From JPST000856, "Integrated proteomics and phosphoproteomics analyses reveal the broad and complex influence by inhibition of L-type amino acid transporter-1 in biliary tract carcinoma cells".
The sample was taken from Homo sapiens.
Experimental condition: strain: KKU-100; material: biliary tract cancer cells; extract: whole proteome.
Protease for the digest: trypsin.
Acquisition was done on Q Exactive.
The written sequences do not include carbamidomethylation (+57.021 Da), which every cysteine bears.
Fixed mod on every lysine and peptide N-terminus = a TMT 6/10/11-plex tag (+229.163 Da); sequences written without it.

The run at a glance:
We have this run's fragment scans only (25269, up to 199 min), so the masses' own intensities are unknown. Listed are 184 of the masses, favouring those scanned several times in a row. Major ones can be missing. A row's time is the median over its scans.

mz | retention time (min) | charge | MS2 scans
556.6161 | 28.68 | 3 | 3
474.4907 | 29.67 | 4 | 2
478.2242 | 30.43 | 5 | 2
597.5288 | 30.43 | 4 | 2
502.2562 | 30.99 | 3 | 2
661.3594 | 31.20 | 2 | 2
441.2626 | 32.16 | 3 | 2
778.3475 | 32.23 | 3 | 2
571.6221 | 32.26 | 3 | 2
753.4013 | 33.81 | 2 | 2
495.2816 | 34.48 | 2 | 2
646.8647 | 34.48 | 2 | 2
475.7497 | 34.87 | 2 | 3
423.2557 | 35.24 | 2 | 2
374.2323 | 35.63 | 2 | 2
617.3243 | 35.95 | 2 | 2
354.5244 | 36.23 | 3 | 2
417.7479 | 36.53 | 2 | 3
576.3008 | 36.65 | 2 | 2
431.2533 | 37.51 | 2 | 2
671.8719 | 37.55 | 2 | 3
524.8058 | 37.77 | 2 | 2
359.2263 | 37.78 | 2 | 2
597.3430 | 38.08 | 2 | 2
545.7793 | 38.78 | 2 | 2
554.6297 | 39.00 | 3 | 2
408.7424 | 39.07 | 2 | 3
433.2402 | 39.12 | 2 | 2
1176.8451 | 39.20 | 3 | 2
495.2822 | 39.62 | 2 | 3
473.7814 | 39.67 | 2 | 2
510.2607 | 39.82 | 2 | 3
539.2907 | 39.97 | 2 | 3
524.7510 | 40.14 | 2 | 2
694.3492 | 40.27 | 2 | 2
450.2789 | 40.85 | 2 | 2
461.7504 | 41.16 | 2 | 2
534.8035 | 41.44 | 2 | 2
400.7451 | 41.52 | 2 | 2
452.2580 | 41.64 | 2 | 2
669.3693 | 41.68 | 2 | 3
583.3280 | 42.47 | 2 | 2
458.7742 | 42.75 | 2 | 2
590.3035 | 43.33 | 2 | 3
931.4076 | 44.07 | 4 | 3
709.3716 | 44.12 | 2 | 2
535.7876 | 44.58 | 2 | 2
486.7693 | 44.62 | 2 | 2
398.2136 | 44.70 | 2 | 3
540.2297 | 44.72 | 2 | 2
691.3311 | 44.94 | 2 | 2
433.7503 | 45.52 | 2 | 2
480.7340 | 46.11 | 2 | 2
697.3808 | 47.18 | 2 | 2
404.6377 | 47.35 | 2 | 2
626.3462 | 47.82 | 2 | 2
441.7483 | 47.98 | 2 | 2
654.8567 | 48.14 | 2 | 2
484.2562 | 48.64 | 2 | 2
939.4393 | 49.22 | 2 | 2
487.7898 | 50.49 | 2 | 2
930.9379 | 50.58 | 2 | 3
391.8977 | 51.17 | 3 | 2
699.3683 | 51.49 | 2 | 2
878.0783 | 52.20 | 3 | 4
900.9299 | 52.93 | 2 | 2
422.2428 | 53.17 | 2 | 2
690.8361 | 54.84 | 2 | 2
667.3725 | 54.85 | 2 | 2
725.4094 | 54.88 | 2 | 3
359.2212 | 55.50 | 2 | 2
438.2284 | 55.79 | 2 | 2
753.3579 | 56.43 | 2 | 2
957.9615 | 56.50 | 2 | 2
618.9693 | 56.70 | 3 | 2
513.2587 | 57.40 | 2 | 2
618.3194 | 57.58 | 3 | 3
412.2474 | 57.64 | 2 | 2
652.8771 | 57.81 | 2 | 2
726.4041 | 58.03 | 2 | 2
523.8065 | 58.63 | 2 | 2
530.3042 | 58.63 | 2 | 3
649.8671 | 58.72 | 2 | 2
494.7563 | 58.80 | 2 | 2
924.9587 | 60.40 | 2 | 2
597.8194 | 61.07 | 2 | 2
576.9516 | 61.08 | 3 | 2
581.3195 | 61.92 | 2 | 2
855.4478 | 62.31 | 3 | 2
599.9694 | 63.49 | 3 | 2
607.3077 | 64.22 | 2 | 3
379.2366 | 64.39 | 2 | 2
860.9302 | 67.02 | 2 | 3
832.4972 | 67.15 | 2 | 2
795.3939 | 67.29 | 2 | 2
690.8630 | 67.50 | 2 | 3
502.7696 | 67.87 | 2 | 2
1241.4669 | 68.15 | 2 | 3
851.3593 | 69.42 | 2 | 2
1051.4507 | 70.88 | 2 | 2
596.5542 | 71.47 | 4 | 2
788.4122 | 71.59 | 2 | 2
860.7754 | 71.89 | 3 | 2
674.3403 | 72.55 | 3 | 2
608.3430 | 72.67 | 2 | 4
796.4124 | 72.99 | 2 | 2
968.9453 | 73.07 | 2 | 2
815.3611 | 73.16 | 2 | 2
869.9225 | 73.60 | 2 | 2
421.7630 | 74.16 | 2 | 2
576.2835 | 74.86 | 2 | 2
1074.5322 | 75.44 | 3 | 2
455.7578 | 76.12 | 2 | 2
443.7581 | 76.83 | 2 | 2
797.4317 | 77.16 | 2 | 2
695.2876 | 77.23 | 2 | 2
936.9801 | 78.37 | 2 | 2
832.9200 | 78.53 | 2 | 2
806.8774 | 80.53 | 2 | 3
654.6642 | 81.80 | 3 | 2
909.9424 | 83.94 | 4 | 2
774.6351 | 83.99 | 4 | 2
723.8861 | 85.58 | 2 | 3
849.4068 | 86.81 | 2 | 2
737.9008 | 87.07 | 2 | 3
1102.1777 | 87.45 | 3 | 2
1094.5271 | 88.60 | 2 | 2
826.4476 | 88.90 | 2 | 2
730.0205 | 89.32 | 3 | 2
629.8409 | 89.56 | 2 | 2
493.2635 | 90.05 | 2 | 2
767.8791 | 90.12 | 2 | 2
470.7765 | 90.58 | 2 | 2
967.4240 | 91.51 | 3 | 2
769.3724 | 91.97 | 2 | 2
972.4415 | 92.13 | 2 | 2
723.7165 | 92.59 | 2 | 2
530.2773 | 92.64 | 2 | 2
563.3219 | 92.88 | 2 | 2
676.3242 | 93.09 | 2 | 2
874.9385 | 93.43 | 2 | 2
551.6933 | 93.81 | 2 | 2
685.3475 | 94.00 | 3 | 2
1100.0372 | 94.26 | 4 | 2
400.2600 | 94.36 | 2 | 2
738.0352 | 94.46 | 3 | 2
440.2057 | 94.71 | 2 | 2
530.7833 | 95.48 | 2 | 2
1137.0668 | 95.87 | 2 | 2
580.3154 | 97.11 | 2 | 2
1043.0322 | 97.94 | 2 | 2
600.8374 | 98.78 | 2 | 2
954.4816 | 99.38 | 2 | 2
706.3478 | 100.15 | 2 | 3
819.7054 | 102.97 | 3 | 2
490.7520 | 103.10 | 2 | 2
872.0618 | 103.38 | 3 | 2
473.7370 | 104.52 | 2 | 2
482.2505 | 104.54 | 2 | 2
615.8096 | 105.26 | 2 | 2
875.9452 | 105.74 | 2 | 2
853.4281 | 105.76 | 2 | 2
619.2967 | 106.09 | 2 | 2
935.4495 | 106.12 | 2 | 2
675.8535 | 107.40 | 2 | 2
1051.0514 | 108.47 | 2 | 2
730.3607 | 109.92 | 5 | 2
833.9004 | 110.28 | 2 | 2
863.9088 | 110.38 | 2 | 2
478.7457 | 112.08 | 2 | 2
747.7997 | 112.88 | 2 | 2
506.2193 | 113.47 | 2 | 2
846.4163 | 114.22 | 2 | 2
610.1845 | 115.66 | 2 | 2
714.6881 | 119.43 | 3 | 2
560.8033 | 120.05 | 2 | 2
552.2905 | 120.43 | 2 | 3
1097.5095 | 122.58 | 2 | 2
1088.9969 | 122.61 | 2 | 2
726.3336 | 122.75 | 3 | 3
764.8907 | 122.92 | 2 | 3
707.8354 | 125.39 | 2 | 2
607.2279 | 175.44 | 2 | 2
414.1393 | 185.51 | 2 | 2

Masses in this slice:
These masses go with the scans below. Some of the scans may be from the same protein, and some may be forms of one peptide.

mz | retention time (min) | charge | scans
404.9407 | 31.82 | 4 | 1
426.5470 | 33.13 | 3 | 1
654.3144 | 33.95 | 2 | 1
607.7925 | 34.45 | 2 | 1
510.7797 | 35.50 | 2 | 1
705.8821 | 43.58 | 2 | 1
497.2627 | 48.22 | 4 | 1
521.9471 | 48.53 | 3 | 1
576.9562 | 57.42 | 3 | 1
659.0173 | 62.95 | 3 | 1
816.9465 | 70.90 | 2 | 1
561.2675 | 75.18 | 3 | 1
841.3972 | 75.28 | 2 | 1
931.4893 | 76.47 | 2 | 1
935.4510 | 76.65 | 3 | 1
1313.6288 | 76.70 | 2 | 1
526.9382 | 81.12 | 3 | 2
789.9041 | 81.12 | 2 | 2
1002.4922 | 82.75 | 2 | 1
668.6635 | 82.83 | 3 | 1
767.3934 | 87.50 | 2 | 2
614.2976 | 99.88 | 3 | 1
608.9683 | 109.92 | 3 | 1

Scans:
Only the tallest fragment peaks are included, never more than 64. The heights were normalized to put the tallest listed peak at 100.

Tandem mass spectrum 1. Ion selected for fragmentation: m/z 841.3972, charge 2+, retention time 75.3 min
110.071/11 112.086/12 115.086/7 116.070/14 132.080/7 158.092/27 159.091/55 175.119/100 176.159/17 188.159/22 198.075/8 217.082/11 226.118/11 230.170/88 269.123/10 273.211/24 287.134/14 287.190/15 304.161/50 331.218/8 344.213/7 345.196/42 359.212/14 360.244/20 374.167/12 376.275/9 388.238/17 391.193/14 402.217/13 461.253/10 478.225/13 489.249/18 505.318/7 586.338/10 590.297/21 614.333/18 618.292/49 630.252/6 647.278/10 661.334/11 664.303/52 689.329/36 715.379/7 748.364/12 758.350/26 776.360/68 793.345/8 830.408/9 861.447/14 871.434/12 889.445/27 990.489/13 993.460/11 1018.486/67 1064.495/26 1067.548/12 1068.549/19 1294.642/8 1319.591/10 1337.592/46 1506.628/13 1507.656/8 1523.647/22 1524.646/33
Top hit: DGSEASLEWSSER (99%)
Assignments: imm R-NH3 = 112.086, y1-NH3 = 158.092, imm W = 159.091, y1 = 175.119, int SE = 217.082, intact tag = 230.170, y2-NH3 = 287.134, y2 = 304.161, b1 = 345.196, y3-NH3 = 374.167, y3 = 391.193, b2 = 402.217, a3 = 461.253, y4 = 478.225, b3 = 489.249, a4 = 590.297, b4 = 618.292, y5-NH3 = 647.278, a5 = 661.334, y5 = 664.303, b5 = 689.329, a6 = 748.364, b6-H2O = 758.350, b6 = 776.360, y6 = 793.345, a7 = 861.447, b7-H2O = 871.434, b7 = 889.445, a8 = 990.489, y8 = 993.460, b8 = 1018.486, y9 = 1064.495, y12-H2O = 1319.591, y12 = 1337.592

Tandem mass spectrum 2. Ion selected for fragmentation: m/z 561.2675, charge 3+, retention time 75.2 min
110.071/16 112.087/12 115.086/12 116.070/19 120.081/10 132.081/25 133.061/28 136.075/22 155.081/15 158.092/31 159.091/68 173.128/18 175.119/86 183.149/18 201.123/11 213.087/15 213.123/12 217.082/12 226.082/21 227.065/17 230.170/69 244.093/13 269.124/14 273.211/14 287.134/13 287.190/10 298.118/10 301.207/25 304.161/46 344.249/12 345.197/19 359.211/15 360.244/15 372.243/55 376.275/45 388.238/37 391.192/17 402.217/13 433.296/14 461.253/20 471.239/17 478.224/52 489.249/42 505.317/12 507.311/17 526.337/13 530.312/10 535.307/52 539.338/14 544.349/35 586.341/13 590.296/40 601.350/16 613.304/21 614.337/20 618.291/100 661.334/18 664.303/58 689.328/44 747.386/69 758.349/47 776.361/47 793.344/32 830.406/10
The same neutral mass as scan 1, in a different charge state and at about the same time. The peaks in common include scan 1's b5, b6, y1, y2, y3, y4, y5 and y6.
Top hit: DGSEASLEWSSER (99%)
Assignments: imm R-NH3 = 112.087, y1-NH3 = 158.092, imm W = 159.091, int SL-CO = 173.128, y1 = 175.119, int SL = 201.123, int SE = 217.082, intact tag = 230.170, y2-NH3 = 287.134, y2 = 304.161, b1 = 345.197, y3 = 391.192, b2 = 402.217, a3 = 461.253, b3-H2O = 471.239, y4 = 478.224, b3 = 489.249, a4 = 590.296, b4 = 618.291, a5 = 661.334, y5 = 664.303, b5 = 689.328, b6-H2O = 758.349, b6 = 776.361, y6 = 793.344

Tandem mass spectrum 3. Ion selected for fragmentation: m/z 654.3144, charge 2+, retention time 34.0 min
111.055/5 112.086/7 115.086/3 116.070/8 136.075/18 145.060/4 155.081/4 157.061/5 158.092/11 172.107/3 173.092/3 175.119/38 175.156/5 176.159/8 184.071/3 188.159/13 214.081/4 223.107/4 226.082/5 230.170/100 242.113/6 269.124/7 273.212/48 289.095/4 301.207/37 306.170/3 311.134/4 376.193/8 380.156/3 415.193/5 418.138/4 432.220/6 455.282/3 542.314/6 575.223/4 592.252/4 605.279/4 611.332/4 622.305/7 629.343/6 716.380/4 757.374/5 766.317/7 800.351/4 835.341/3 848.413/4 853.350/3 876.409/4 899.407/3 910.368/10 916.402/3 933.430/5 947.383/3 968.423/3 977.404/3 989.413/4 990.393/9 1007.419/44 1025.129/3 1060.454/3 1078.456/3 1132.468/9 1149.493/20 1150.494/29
Top hit: APGSSSCGAER (99%)
Assignments: imm R-NH3 = 112.086, int GS = 145.060, int PG = 155.081, y1-NH3 = 158.092, y1 = 175.119, intact tag = 230.170, int PGS = 242.113, a1 = 273.212, int CGA = 289.095, b1 = 301.207, y4-NH3 = 415.193, int CGAE = 418.138, y4 = 432.220, b3 = 455.282, b4 = 542.314, y5-NH3 = 575.223, y5 = 592.252, b5-H2O = 611.332, b5 = 629.343, b6 = 716.380, y7 = 766.317, y8-H2O = 835.341, a7 = 848.413, y8 = 853.350, b7 = 876.409, y9 = 910.368, b8 = 933.430, y10-H2O = 989.413, y10-NH3 = 990.393, y10 = 1007.419

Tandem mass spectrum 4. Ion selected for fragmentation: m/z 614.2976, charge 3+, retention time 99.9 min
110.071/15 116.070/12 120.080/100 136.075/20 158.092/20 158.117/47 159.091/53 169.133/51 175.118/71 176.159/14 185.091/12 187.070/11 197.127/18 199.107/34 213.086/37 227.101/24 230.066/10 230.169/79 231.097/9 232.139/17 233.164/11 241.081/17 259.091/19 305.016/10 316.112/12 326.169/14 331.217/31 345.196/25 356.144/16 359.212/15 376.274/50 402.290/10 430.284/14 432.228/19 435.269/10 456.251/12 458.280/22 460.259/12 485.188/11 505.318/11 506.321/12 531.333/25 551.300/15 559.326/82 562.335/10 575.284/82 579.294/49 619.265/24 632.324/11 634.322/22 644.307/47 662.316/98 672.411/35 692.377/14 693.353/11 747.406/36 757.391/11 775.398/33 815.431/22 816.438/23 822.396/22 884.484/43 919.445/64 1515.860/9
Top hit: TEDSLM(+15.99)PEEEFLR (99%)
Assignments: imm F = 120.080, y1-NH3 = 158.092, y1 = 175.118, intact tag = 230.169, b1 = 331.217, int PEE = 356.144, y3 = 435.269, b2 = 460.259, int PEEE = 485.188, b3 = 575.284, a4 = 634.322, b4-H2O = 644.307, b4 = 662.316, y5 = 693.353, a5 = 747.406, b5-H2O = 757.391, b5 = 775.398, y6 = 822.396, y7 = 919.445

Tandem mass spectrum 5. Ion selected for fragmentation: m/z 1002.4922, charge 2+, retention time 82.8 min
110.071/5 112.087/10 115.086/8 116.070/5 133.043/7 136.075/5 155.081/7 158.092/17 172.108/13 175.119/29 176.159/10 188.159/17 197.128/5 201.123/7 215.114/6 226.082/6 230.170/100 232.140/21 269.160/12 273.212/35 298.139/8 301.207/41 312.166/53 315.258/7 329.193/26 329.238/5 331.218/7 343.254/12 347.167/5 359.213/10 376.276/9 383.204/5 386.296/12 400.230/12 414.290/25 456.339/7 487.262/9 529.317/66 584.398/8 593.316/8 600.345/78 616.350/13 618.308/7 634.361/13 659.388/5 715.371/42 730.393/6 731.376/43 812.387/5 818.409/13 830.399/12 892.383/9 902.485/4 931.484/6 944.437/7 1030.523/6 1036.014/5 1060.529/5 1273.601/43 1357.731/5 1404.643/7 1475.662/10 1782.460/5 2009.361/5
Top hit: ALDSN(+0.98)SLENDDLSAPGR (99%)
Assignments: imm R-NH3 = 112.087, int PG = 155.081, y1-NH3 = 158.092, y1 = 175.119, int SL = 201.123, y2-NH3 = 215.114, intact tag = 230.170, y2 = 232.140, a1 = 273.212, b1 = 301.207, y3-NH3 = 312.166, y3 = 329.193, y4-NH3 = 383.204, a2 = 386.296, y4 = 400.230, b2 = 414.290, y5 = 487.262, b3 = 529.317, y6 = 600.345, b4 = 616.350, y7 = 715.371, b5 = 731.376, y8-H2O = 812.387, b6 = 818.409, y8 = 830.399, b7 = 931.484, y9 = 944.437, b8 = 1060.529, y12 = 1273.601, b11 = 1404.643, y14 = 1475.662

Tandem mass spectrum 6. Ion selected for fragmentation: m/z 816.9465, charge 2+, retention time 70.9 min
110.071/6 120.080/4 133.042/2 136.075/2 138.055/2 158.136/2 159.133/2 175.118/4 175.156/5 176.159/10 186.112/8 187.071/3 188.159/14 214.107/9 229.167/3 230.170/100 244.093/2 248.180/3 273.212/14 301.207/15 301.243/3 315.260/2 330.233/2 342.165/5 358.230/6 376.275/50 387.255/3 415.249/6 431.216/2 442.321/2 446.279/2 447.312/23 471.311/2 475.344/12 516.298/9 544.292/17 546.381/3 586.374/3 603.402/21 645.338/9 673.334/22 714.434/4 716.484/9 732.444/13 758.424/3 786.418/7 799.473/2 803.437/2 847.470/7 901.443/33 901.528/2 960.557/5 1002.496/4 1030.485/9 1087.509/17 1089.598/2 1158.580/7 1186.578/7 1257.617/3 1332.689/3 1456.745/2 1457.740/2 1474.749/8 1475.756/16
Top hit: AGGEELDEGVAK (99%)
Assignments: int GE = 187.071, intact tag = 230.170, int GGE = 244.093, a1 = 273.212, b1 = 301.207, a2 = 330.233, b2 = 358.230, y1 = 376.275, a3 = 387.255, b3 = 415.249, y2 = 447.312, a4 = 516.298, b4 = 544.292, y3 = 546.381, y4-NH3 = 586.374, y4 = 603.402, a5 = 645.338, b5 = 673.334, y5-H2O = 714.434, y5 = 732.444, a6 = 758.424, b6 = 786.418, y6 = 847.470, b7 = 901.443, y7 = 960.557, a8 = 1002.496, b8 = 1030.485, b9 = 1087.509, y8 = 1089.598, a10 = 1158.580, b10 = 1186.578, b11 = 1257.617, y11 = 1332.689

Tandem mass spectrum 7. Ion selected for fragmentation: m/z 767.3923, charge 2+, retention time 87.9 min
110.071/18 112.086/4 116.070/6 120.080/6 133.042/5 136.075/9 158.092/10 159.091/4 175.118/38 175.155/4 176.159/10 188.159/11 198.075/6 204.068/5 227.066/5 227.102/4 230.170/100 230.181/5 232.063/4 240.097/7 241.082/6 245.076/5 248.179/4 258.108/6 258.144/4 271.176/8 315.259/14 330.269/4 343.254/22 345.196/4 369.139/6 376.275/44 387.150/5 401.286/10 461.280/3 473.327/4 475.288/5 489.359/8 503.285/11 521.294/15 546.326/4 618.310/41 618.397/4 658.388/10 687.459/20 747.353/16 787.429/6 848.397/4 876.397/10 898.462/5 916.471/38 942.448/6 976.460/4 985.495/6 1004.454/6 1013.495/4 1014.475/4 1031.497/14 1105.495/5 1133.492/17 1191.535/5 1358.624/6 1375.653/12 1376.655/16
Top hit: LCN(+0.98)EEQELLR (99%)
Assignments: imm R-NH3 = 112.086, imm C(cam) = 133.042, y1-NH3 = 158.092, y1 = 175.118, int N(+0.98)E-H2O = 227.066, intact tag = 230.170, int EQ-H2O = 240.097, int N(+0.98)E = 245.076, int EQ = 258.108, y2-NH3 = 271.176, a1 = 315.259, b1 = 343.254, int EEQ-H2O = 369.139, int EEQ = 387.150, y3 = 401.286, a2 = 475.288, b2 = 503.285, b3 = 618.310, y5 = 658.388, b4 = 747.353, y6 = 787.429, a5 = 848.397, b5 = 876.397, y7-H2O = 898.462, y7 = 916.471, a6 = 976.460, b6 = 1004.454, y8-H2O = 1013.495, y8-NH3 = 1014.475, y8 = 1031.497, a7 = 1105.495, b7 = 1133.492, y9 = 1191.535

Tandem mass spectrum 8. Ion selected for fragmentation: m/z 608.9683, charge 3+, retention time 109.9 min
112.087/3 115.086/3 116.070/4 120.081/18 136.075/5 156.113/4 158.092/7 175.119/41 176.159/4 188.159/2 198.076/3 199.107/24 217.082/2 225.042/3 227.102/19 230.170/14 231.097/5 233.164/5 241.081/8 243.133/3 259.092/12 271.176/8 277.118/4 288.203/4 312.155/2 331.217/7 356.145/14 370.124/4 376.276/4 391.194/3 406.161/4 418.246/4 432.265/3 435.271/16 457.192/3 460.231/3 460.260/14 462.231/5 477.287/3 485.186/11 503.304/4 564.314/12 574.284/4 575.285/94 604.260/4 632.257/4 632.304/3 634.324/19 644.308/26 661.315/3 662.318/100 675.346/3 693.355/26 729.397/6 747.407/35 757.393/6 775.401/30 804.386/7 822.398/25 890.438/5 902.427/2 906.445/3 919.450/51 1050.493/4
Against scan 4, the neutral mass is about 15.99 Da lighter. Shared peaks include scan 4's b3, b4, b5, y1, y3, y5, y6 and y7.
Top hit: TEDSLMPEEEFLR (99%)
Assignments: imm R-NH3 = 112.087, imm F = 120.081, y1-NH3 = 158.092, y1 = 175.119, int PE-CO = 199.107, int PE = 227.102, intact tag = 230.170, int EE-CO = 231.097, int EE-H2O = 241.081, int EE = 259.092, y2-NH3 = 271.176, int EF = 277.118, y2 = 288.203, b1 = 331.217, int PEE = 356.145, int EEF = 406.161, y3-NH3 = 418.246, a2 = 432.265, y3 = 435.271, y7^2 = 460.231, b2 = 460.260, int PEEE = 485.186, y4 = 564.314, b3 = 575.285, int PEEEF = 632.257, a4 = 634.324, b4-H2O = 644.308, b4 = 662.318, y5-H2O = 675.346, y5 = 693.355, a5 = 747.407, b5-H2O = 757.393, b5 = 775.401, y6-H2O = 804.386, y6 = 822.398, y7-NH3 = 902.427, b6 = 906.445, y7 = 919.450, y8 = 1050.493

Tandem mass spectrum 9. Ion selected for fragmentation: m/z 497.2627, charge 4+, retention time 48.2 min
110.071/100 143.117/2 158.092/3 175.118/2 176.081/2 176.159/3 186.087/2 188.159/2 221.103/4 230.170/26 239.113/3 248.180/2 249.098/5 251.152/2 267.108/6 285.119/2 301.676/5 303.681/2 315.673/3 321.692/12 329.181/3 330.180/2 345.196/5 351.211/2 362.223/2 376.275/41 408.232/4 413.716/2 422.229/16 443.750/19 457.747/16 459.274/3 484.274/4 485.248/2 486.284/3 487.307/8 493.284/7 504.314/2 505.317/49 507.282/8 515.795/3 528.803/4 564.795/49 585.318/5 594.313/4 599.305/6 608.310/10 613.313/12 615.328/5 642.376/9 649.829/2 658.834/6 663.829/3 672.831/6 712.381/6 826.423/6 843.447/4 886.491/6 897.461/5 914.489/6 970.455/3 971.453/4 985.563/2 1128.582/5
Top hit: DREVNAVDSEHEK (99%)
Assignments: imm H = 110.071, int NA-CO = 158.092, int NA = 186.087, intact tag = 230.170, int EH-CO = 239.113, int EH-H2O = 249.098, b2^2 = 251.152, int EH = 267.108, b3^2 = 315.673, y3^2 = 321.692, b1 = 345.196, y1 = 376.275, b5-NH3^2 = 413.716, b5^2 = 422.229, b6^2 = 457.747, b2-NH3 = 484.274, y2-H2O = 487.307, y2 = 505.317, b7^2 = 507.282, b8^2 = 564.795, b9-H2O^2 = 599.305, b9^2 = 608.310, b3-NH3 = 613.313, y3 = 642.376, b10-H2O^2 = 663.829, b10^2 = 672.831, b4-NH3 = 712.381, b5-NH3 = 826.423, b5 = 843.447, a6 = 886.491, b6-NH3 = 897.461, b6 = 914.489, b8 = 1128.582

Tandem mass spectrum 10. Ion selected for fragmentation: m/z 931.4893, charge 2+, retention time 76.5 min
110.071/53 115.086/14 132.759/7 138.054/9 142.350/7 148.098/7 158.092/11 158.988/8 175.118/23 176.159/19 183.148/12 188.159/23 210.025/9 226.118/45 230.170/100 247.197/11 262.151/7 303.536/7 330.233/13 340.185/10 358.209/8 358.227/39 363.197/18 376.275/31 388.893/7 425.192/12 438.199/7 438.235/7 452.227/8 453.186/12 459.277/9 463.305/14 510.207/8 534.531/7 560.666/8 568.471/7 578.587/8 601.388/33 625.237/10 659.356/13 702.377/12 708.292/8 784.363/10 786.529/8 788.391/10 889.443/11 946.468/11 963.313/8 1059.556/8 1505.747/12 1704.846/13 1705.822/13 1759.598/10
Top hit: QTAEETGLTPLETSR (99%)
Assignments: y1-NH3 = 158.092, y1 = 175.118, intact tag = 230.170, y2 = 262.151, a1 = 330.233, int PLE = 340.185, b1 = 358.227, y3 = 363.197, b2 = 459.277, b4 = 659.356, y6 = 702.377, b5 = 788.391, b6 = 889.443, b7 = 946.468, b8 = 1059.556

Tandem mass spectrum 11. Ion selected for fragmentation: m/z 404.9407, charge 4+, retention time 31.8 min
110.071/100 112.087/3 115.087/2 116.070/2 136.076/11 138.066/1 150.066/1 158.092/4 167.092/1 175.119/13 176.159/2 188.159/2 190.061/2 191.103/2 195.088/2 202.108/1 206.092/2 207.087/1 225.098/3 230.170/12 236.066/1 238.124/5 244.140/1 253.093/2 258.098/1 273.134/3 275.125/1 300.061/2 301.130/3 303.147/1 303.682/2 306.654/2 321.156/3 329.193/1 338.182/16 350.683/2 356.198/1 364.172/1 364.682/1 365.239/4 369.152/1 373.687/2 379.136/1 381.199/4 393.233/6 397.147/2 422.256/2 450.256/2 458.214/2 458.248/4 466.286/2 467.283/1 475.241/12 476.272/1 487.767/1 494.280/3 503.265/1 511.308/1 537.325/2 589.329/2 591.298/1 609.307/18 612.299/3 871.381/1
Top hit: YTDHGSDHHYR (99%)
Assignments: imm H = 110.071, imm R-NH3 = 112.087, imm Y = 136.076, y1-NH3 = 158.092, int HG-CO = 167.092, y1 = 175.119, int HG = 195.088, int DH-CO = 225.098, intact tag = 230.170, y3^2 = 238.124, int DH = 253.093, int HY-CO = 273.134, int HH = 275.125, int HY = 301.130, y4^2 = 306.654, y2-NH3 = 321.156, y2 = 338.182, b4-H2O^2 = 364.682, a1 = 365.239, b4^2 = 373.687, b1 = 393.233, int DHGS = 397.147, y3-NH3 = 458.214, a2 = 466.286, y3 = 475.241, b2-H2O = 476.272, b2 = 494.280, b3-H2O = 591.298, b3 = 609.307, y4 = 612.299, y7 = 871.381

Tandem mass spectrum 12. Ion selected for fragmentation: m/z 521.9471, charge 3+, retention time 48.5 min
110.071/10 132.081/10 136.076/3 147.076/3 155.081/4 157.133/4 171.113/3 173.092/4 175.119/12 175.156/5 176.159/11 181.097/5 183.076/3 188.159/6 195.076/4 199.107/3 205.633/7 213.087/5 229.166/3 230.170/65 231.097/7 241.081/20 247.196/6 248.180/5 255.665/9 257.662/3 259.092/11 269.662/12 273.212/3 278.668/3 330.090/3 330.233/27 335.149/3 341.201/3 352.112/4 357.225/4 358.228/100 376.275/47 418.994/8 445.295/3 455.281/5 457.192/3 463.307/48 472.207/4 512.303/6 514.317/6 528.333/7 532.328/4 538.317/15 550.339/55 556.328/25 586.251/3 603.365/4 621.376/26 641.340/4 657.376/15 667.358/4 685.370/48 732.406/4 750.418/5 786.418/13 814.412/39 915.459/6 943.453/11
Top hit: QPTEEEASSK (99%)
Assignments: int PT-CO = 171.113, int PT-H2O = 181.097, int PT = 199.107, int TE-H2O = 213.087, intact tag = 230.170, int TE = 231.097, int EE-H2O = 241.081, int EE = 259.092, a1 = 330.233, b1 = 358.228, y1 = 376.275, y2-H2O = 445.295, b2 = 455.281, int PTEE = 457.192, y2 = 463.307, a3 = 528.333, y3-H2O = 532.328, b3-H2O = 538.317, y3 = 550.339, b3 = 556.328, y4-H2O = 603.365, y4 = 621.376, a4 = 657.376, b4-H2O = 667.358, b4 = 685.370, y5-H2O = 732.406, y5 = 750.418, a5 = 786.418, b5 = 814.412, a6 = 915.459, b6 = 943.453

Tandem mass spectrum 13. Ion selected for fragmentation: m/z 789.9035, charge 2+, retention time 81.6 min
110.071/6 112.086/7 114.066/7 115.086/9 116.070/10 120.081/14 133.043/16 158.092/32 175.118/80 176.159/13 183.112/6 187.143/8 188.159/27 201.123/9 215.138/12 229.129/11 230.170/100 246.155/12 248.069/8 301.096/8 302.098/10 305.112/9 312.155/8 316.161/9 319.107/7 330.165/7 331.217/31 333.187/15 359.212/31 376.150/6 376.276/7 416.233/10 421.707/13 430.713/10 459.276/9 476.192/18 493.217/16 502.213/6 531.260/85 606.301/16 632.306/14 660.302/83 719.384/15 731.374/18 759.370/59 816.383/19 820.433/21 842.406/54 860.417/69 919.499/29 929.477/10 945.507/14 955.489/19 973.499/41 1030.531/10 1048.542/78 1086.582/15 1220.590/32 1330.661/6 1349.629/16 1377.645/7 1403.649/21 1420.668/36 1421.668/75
Top hit: EGDEVTLICSAR (99%)
Assignments: imm R-NH3 = 112.086, imm C(cam) = 133.043, y1-NH3 = 158.092, y1 = 175.118, int VT-H2O = 183.112, int TL-CO = 187.143, int VT = 201.123, int TL = 215.138, y2-NH3 = 229.129, intact tag = 230.170, y2 = 246.155, int CS = 248.069, int CSA-H2O = 301.096, int GDE = 302.098, int EVT-H2O = 312.155, y3-NH3 = 316.161, int CSA = 319.107, int EVT = 330.165, a1 = 331.217, y3 = 333.187, b1 = 359.212, b2 = 416.233, y4-NH3 = 476.192, y4 = 493.217, b3 = 531.260, y5 = 606.301, a4 = 632.306, b4 = 660.302, y6 = 719.384, a5 = 731.374, b5 = 759.370, y7 = 820.433, b6-H2O = 842.406, b6 = 860.417, y8 = 919.499, a7 = 945.507, b7-H2O = 955.489, b7 = 973.499, y9-H2O = 1030.531, y9 = 1048.542, b8 = 1086.582, y11 = 1220.590

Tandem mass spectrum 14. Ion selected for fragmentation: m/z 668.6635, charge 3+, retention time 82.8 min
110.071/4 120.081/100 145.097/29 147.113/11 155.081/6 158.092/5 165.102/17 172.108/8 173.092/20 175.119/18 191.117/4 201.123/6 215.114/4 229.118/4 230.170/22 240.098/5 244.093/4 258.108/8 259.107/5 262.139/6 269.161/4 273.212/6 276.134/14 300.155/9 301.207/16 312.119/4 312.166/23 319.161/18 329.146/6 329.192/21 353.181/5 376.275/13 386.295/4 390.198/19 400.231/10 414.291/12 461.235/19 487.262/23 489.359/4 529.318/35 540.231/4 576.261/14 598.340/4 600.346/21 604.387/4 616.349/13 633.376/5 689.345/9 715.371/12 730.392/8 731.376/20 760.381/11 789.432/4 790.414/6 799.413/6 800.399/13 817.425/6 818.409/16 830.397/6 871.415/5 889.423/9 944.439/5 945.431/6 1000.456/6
The same neutral mass as scan 5, at another charge and at about the same time. A modification may sit on another residue here, which would move the fragments between the two sites. The peaks in common include that scan's b4, y1, y3, y4, y5, y6, y7 and y8.
Top hit: ALDSNSLEN(+0.98)DDLSAPGR (60%); or ALDSN(+0.98)SLENDDLSAPGR (30%)
Localization is not certain.
Assignments under the best match: y1-NH3 = 158.092, y3^2 = 165.102, y1 = 175.119, y2-NH3 = 215.114, intact tag = 230.170, a1 = 273.212, b1 = 301.207, y3-NH3 = 312.166, y3 = 329.192, a2 = 386.295, y4 = 400.231, b2 = 414.291, y5 = 487.262, b3 = 529.318, b4-H2O = 598.340, y6 = 600.346, b4 = 616.349, y7 = 715.371, b5 = 730.392, a6 = 789.432, b6-H2O = 799.413, b6-NH3 = 800.399, b6 = 817.425, y8 = 830.397, y9 = 945.431

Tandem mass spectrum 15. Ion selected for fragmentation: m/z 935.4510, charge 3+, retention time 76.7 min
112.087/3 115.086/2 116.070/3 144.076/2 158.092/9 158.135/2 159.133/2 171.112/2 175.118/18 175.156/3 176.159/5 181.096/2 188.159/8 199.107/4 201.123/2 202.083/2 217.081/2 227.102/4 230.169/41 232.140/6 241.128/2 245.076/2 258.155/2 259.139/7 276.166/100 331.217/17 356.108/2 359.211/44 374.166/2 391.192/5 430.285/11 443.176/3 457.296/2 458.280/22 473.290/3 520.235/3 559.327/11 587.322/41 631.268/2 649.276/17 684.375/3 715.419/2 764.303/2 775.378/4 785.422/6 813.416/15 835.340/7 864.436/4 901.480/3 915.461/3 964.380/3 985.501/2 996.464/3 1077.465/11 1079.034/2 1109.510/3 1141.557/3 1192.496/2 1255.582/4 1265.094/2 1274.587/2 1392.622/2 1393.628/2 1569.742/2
Top hit: EVEPEPTEDKDLEADEEDTR (99%)
Assignments: imm R-NH3 = 112.087, y1-NH3 = 158.092, int PT-CO = 171.112, y1 = 175.118, int PT-H2O = 181.096, int PT = 199.107, int DT = 217.081, int EP = 227.102, intact tag = 230.169, int ED = 245.076, y2-H2O = 258.155, y2-NH3 = 259.139, y2 = 276.166, a1 = 331.217, b1 = 359.211, y3-NH3 = 374.166, y3 = 391.192, a2 = 430.285, int PTED = 443.176, b2 = 458.280, int DK = 473.290, y4 = 520.235, a3 = 559.327, b3 = 587.322, y5-H2O = 631.268, y5 = 649.276, b4 = 684.375, int KDLE = 715.419, y6 = 764.303, y11^2 = 775.378, a5 = 785.422, b5 = 813.416, y7 = 835.340, b11^2 = 864.436, int PTEDKD = 915.461, y8 = 964.380, b13^2 = 985.501, y15^2 = 996.464, y9 = 1077.465, y17^2 = 1109.510, y10 = 1192.496, b9 = 1255.582, b18^2 = 1265.094

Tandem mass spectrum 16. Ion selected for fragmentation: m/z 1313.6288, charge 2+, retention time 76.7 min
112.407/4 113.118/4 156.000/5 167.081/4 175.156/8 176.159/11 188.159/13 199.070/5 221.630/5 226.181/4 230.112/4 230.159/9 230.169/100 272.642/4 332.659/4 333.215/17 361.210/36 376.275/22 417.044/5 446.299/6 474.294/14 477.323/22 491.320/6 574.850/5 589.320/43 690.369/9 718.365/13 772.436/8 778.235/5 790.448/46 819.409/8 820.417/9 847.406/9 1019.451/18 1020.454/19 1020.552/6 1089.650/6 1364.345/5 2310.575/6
Top hit: MLDEEGDTQTEETQPSETK (99%)
Assignments: int TQ = 230.112, intact tag = 230.169, a1 = 333.215, b1 = 361.210, y1 = 376.275, a2 = 446.299, b2 = 474.294, y2 = 477.323, b3 = 589.320, a4 = 690.369, b4 = 718.365, y5-H2O = 772.436, y5 = 790.448, a5 = 819.409, b5 = 847.406, b7 = 1019.451, b7 M+1 = 1020.454

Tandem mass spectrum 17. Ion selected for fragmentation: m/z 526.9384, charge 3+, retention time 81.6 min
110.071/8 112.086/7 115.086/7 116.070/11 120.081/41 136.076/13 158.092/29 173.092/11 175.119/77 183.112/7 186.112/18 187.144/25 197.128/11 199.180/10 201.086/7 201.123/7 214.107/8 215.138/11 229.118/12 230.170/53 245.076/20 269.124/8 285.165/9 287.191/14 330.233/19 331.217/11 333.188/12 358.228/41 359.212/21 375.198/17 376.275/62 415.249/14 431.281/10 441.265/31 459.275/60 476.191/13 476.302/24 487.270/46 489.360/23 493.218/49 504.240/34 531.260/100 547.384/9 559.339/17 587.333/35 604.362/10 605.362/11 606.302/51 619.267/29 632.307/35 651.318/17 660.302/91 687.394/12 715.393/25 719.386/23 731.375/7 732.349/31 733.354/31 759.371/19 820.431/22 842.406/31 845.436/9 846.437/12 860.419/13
The same neutral mass as scan 13, in a different charge state and at about the same time. Recurring here: that scan's b5, b6, y1, y3, y4, y5, y6 and y7.
Top hit: EGDEVTLICSAR (99%)
Assignments: imm R-NH3 = 112.086, y1-NH3 = 158.092, y1 = 175.119, intact tag = 230.170, a1 = 331.217, y3 = 333.188, b1 = 359.212, y4-NH3 = 476.191, y4 = 493.218, b3 = 531.260, y5 = 606.302, a4 = 632.307, b4 = 660.302, y6 = 719.386, a5 = 731.375, b5 = 759.371, y7 = 820.431, b6-H2O = 842.406, b6 = 860.419

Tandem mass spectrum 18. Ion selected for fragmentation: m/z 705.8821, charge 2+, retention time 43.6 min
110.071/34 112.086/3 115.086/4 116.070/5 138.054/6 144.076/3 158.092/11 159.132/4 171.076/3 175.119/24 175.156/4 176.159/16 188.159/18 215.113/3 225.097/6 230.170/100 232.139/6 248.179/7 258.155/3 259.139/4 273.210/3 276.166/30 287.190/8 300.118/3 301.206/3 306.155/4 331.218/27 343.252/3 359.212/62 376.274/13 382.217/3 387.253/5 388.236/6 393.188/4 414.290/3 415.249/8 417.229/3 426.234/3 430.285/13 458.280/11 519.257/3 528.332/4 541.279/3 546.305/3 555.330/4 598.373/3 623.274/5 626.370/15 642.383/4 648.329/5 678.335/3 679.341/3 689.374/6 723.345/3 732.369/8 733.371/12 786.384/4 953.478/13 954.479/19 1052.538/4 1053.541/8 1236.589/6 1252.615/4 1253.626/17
Top hit: EVPAHSTEVGR (99%)
Assignments: imm H = 110.071, imm R-NH3 = 112.086, y1-NH3 = 158.092, y1 = 175.119, y2-NH3 = 215.113, intact tag = 230.170, y2 = 232.139, int PAH = 306.155, a1 = 331.218, b1 = 359.212, b5^2 = 382.217, int PAHS = 393.188, a2 = 430.285, b2 = 458.280, b3 = 555.330, a4 = 598.373, int PAHSTE = 623.274, b4 = 626.370, y6 = 648.329, y9 = 953.478, y10 = 1052.538

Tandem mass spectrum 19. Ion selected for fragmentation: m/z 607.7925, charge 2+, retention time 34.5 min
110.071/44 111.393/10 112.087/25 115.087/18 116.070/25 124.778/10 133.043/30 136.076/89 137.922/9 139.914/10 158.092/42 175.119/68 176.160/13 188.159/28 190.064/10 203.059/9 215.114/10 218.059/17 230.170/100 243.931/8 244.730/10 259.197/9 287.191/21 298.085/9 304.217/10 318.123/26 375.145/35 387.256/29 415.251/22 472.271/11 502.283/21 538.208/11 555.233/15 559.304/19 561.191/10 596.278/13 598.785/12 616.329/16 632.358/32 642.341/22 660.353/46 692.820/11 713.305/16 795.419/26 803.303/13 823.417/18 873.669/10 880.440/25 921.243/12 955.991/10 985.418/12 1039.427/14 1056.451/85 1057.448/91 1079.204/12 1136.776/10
Top hit: GQSGTYGCR (99%)
Assignments: imm R-NH3 = 112.087, imm C(cam) = 133.043, imm Y = 136.076, y1-NH3 = 158.092, y1 = 175.119, int GC-CO = 190.064, int GC = 218.059, intact tag = 230.170, a1 = 259.197, b1 = 287.191, y2-NH3 = 318.123, y3-NH3 = 375.145, a2 = 387.256, b2 = 415.251, b3 = 502.283, y4-NH3 = 538.208, y4 = 555.233, b4 = 559.304, parent-H2O^2 = 598.785, a5 = 632.358, b5-H2O = 642.341, b5 = 660.353, y6 = 713.305, a6 = 795.419, b6 = 823.417, b7 = 880.440

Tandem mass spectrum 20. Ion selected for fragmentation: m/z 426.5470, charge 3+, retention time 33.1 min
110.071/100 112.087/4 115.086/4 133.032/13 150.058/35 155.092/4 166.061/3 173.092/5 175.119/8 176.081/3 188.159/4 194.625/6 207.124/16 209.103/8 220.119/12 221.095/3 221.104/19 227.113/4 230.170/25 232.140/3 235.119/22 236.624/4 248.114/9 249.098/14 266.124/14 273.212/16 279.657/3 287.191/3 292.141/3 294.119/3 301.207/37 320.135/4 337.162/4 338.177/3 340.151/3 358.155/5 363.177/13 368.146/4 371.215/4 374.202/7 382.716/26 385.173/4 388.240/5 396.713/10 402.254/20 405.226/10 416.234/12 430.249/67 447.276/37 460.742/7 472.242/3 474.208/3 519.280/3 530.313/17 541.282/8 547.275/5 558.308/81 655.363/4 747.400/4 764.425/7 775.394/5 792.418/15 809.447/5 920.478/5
Top hit: AEQPHQHAM (99%)
Assignments: imm H = 110.071, y1 = 150.058, int PH-CO = 207.124, int HA = 209.103, y2 = 221.095, intact tag = 230.170, int PH = 235.119, int HQ = 266.124, a1 = 273.212, b1 = 301.207, int QHA = 337.162, y3 = 358.155, int QPH = 363.177, b5^2 = 396.713, a2 = 402.254, b2 = 430.249, b6^2 = 460.742, a3 = 530.313, b3-NH3 = 541.282, b3 = 558.308, b4 = 655.363, a5 = 764.425, b5-NH3 = 775.394, b5 = 792.418, b6 = 920.478

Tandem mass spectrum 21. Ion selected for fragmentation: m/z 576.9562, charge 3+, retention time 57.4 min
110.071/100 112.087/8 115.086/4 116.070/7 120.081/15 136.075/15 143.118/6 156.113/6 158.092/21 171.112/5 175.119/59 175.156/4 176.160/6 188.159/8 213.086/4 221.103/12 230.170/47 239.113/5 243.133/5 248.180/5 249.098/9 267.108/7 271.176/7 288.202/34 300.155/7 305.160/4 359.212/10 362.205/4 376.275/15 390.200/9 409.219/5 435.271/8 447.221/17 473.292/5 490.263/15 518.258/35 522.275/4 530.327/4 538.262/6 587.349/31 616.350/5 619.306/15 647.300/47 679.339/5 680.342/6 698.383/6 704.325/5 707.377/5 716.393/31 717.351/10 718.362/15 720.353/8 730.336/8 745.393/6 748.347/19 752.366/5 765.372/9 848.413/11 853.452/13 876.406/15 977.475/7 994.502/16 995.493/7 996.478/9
Top hit: CGAETQHEGLELR (99%)
Assignments: imm H = 110.071, imm R-NH3 = 112.087, int GL-CO = 143.118, y1-NH3 = 158.092, int GL = 171.112, y1 = 175.119, intact tag = 230.170, int HE-CO = 239.113, int LE = 243.133, int HE-H2O = 249.098, int HE = 267.108, y2-NH3 = 271.176, y2 = 288.202, int EGL = 300.155, a1 = 362.205, b1 = 390.200, b2 = 447.221, a3 = 490.263, b3 = 518.258, y4 = 530.327, y5 = 587.349, a4 = 619.306, b4 = 647.300, y6-H2O = 698.383, y6 = 716.393, a5 = 720.353, b5-H2O = 730.336, b5 = 748.347, a6 = 848.413, y7 = 853.452, b6 = 876.406

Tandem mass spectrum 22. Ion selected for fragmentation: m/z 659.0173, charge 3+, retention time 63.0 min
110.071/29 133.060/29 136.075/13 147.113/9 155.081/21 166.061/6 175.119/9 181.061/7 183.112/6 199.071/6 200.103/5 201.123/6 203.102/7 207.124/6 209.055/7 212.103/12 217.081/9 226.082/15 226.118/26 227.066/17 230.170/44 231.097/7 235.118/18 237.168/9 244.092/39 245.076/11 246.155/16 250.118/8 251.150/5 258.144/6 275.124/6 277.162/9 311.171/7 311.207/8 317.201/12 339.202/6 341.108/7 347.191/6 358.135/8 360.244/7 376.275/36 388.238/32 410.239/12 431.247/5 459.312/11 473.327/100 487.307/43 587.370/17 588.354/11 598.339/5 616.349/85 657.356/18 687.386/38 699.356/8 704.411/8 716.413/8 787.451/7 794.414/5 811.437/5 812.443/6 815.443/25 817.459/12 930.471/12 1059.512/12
Top hit: SAVEAQN(+0.98)EVTENPK (99%)
Assignments: int VT-H2O = 183.112, int AQ = 200.103, int VT = 201.123, int TE-CO = 203.102, int NP = 212.103, int N(+0.98)E-CO = 217.081, int N(+0.98)E-H2O = 227.066, intact tag = 230.170, int TE = 231.097, y2^2 = 237.168, int QN(+0.98) = 244.092, int N(+0.98)E = 245.076, b1 = 317.201, a2 = 360.244, y1 = 376.275, b2 = 388.238, a3 = 459.312, y2 = 473.327, b3 = 487.307, y3 = 587.370, a4 = 588.354, b4-H2O = 598.339, b4 = 616.349, b5 = 687.386, y4 = 716.413, a6 = 787.451, b6 = 815.443, y5 = 817.459, b7 = 930.471, b8 = 1059.512

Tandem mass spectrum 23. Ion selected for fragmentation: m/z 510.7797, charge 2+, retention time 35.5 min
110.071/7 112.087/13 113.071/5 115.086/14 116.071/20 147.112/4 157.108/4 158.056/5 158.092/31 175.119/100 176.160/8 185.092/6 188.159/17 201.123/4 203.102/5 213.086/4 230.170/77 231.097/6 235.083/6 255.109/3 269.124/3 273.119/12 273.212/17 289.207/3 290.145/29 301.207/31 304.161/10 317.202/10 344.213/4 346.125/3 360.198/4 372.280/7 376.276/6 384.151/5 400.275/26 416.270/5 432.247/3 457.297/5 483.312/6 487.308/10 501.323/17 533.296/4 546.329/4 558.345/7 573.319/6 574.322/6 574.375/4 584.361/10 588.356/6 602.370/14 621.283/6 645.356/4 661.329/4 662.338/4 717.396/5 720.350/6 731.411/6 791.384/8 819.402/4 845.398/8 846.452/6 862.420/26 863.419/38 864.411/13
Top hit: AVTTEDR (99%)
Assignments: imm R-NH3 = 112.087, y1-H2O = 157.108, y1-NH3 = 158.092, y1 = 175.119, int TT-H2O = 185.092, int VT = 201.123, int TT = 203.102, int TE-H2O = 213.086, intact tag = 230.170, int TE = 231.097, y2-NH3 = 273.119, a1 = 273.212, y2 = 290.145, b1 = 301.207, int TED = 346.125, a2 = 372.280, b2 = 400.275, b3-H2O = 483.312, b3 = 501.323, a4 = 574.375, b4-H2O = 584.361, b4 = 602.370, y5 = 621.283, y6 = 720.350, b5 = 731.411

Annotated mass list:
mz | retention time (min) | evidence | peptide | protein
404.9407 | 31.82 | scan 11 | YTDHGSDHHYR | RBM7
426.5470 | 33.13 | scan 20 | AEQPHQHAM | IDE
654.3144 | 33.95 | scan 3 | APGSSSCGAER | CIC
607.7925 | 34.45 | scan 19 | GQSGTYGCR | BCAM
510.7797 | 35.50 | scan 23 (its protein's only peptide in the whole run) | AVTTEDR | SPPL2A (rests on one peptide)
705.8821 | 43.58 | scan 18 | EVPAHSTEVGR | LRRFIP1
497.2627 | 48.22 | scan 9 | DREVNAVDSEHEK | IDE
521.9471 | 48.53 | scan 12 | QPTEEEASSK | SF3A1
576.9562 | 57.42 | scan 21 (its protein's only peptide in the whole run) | CGAETQHEGLELR | PREB (rests on one peptide)
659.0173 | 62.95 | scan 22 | SAVEAQN(+0.98)EVTENPK | LRRFIP1
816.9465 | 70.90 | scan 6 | AGGEELDEGVAK | LRRFIP1
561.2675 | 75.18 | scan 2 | DGSEASLEWSSER | LAMC1
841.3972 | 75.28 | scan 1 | DGSEASLEWSSER | LAMC1
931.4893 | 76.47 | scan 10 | QTAEETGLTPLETSR | CDC16
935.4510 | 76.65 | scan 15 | EVEPEPTEDKDLEADEEDTR | EIF2S2
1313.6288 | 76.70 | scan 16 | MLDEEGDTQTEETQPSETK | EIF2S2
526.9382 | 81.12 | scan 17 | EGDEVTLICSAR | BCAM
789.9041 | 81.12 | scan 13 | EGDEVTLICSAR | BCAM
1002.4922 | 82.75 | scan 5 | ALDSN(+0.98)SLENDDLSAPGR | LRRFIP1
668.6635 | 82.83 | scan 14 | ALDSNSLEN(+0.98)DDLSAPGR (site uncertain) | LRRFIP1
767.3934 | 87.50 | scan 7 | LCN(+0.98)EEQELLR | CDC16
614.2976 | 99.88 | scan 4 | TEDSLM(+15.99)PEEEFLR | SF3A1
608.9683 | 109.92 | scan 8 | TEDSLMPEEEFLR | SF3A1

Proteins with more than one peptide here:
- Scans 4, 8 and 12: 2 peptides of Splicing factor 3A subunit 1 (SF3A1, Q15459). These scans cover residues 21-30 and 687-699 of its 793 residues.
- Scans 5, 6, 14, 18 and 22: 4 peptides of Leucine-rich repeat flightless-interacting protein 1 (LRRFIP1, Q32MZ4). These scans cover residues 486-496, 618-631, 691-702 and 763-779 of its 808 residues.
- Scans 7 and 10: 2 peptides of Cell division cycle protein 16 homolog (CDC16, Q13042). These scans cover residues 193-202 and 573-587 of its 620 residues.
- Scans 9 and 20: 2 peptides of Insulin-degrading enzyme (IDE, P14735). These scans cover residues 180-192 and 675-683 of its 1019 residues.
- Scans 13, 17 and 19: 2 peptides of Basal cell adhesion molecule (BCAM, P50895). These scans cover residues 330-338 and 465-476 of its 628 residues.
- Scans 15 and 16: 2 peptides of Eukaryotic translation initiation factor 2 subunit 2 (EIF2S2, P20042). These scans cover residues 24-62 of its 333 residues.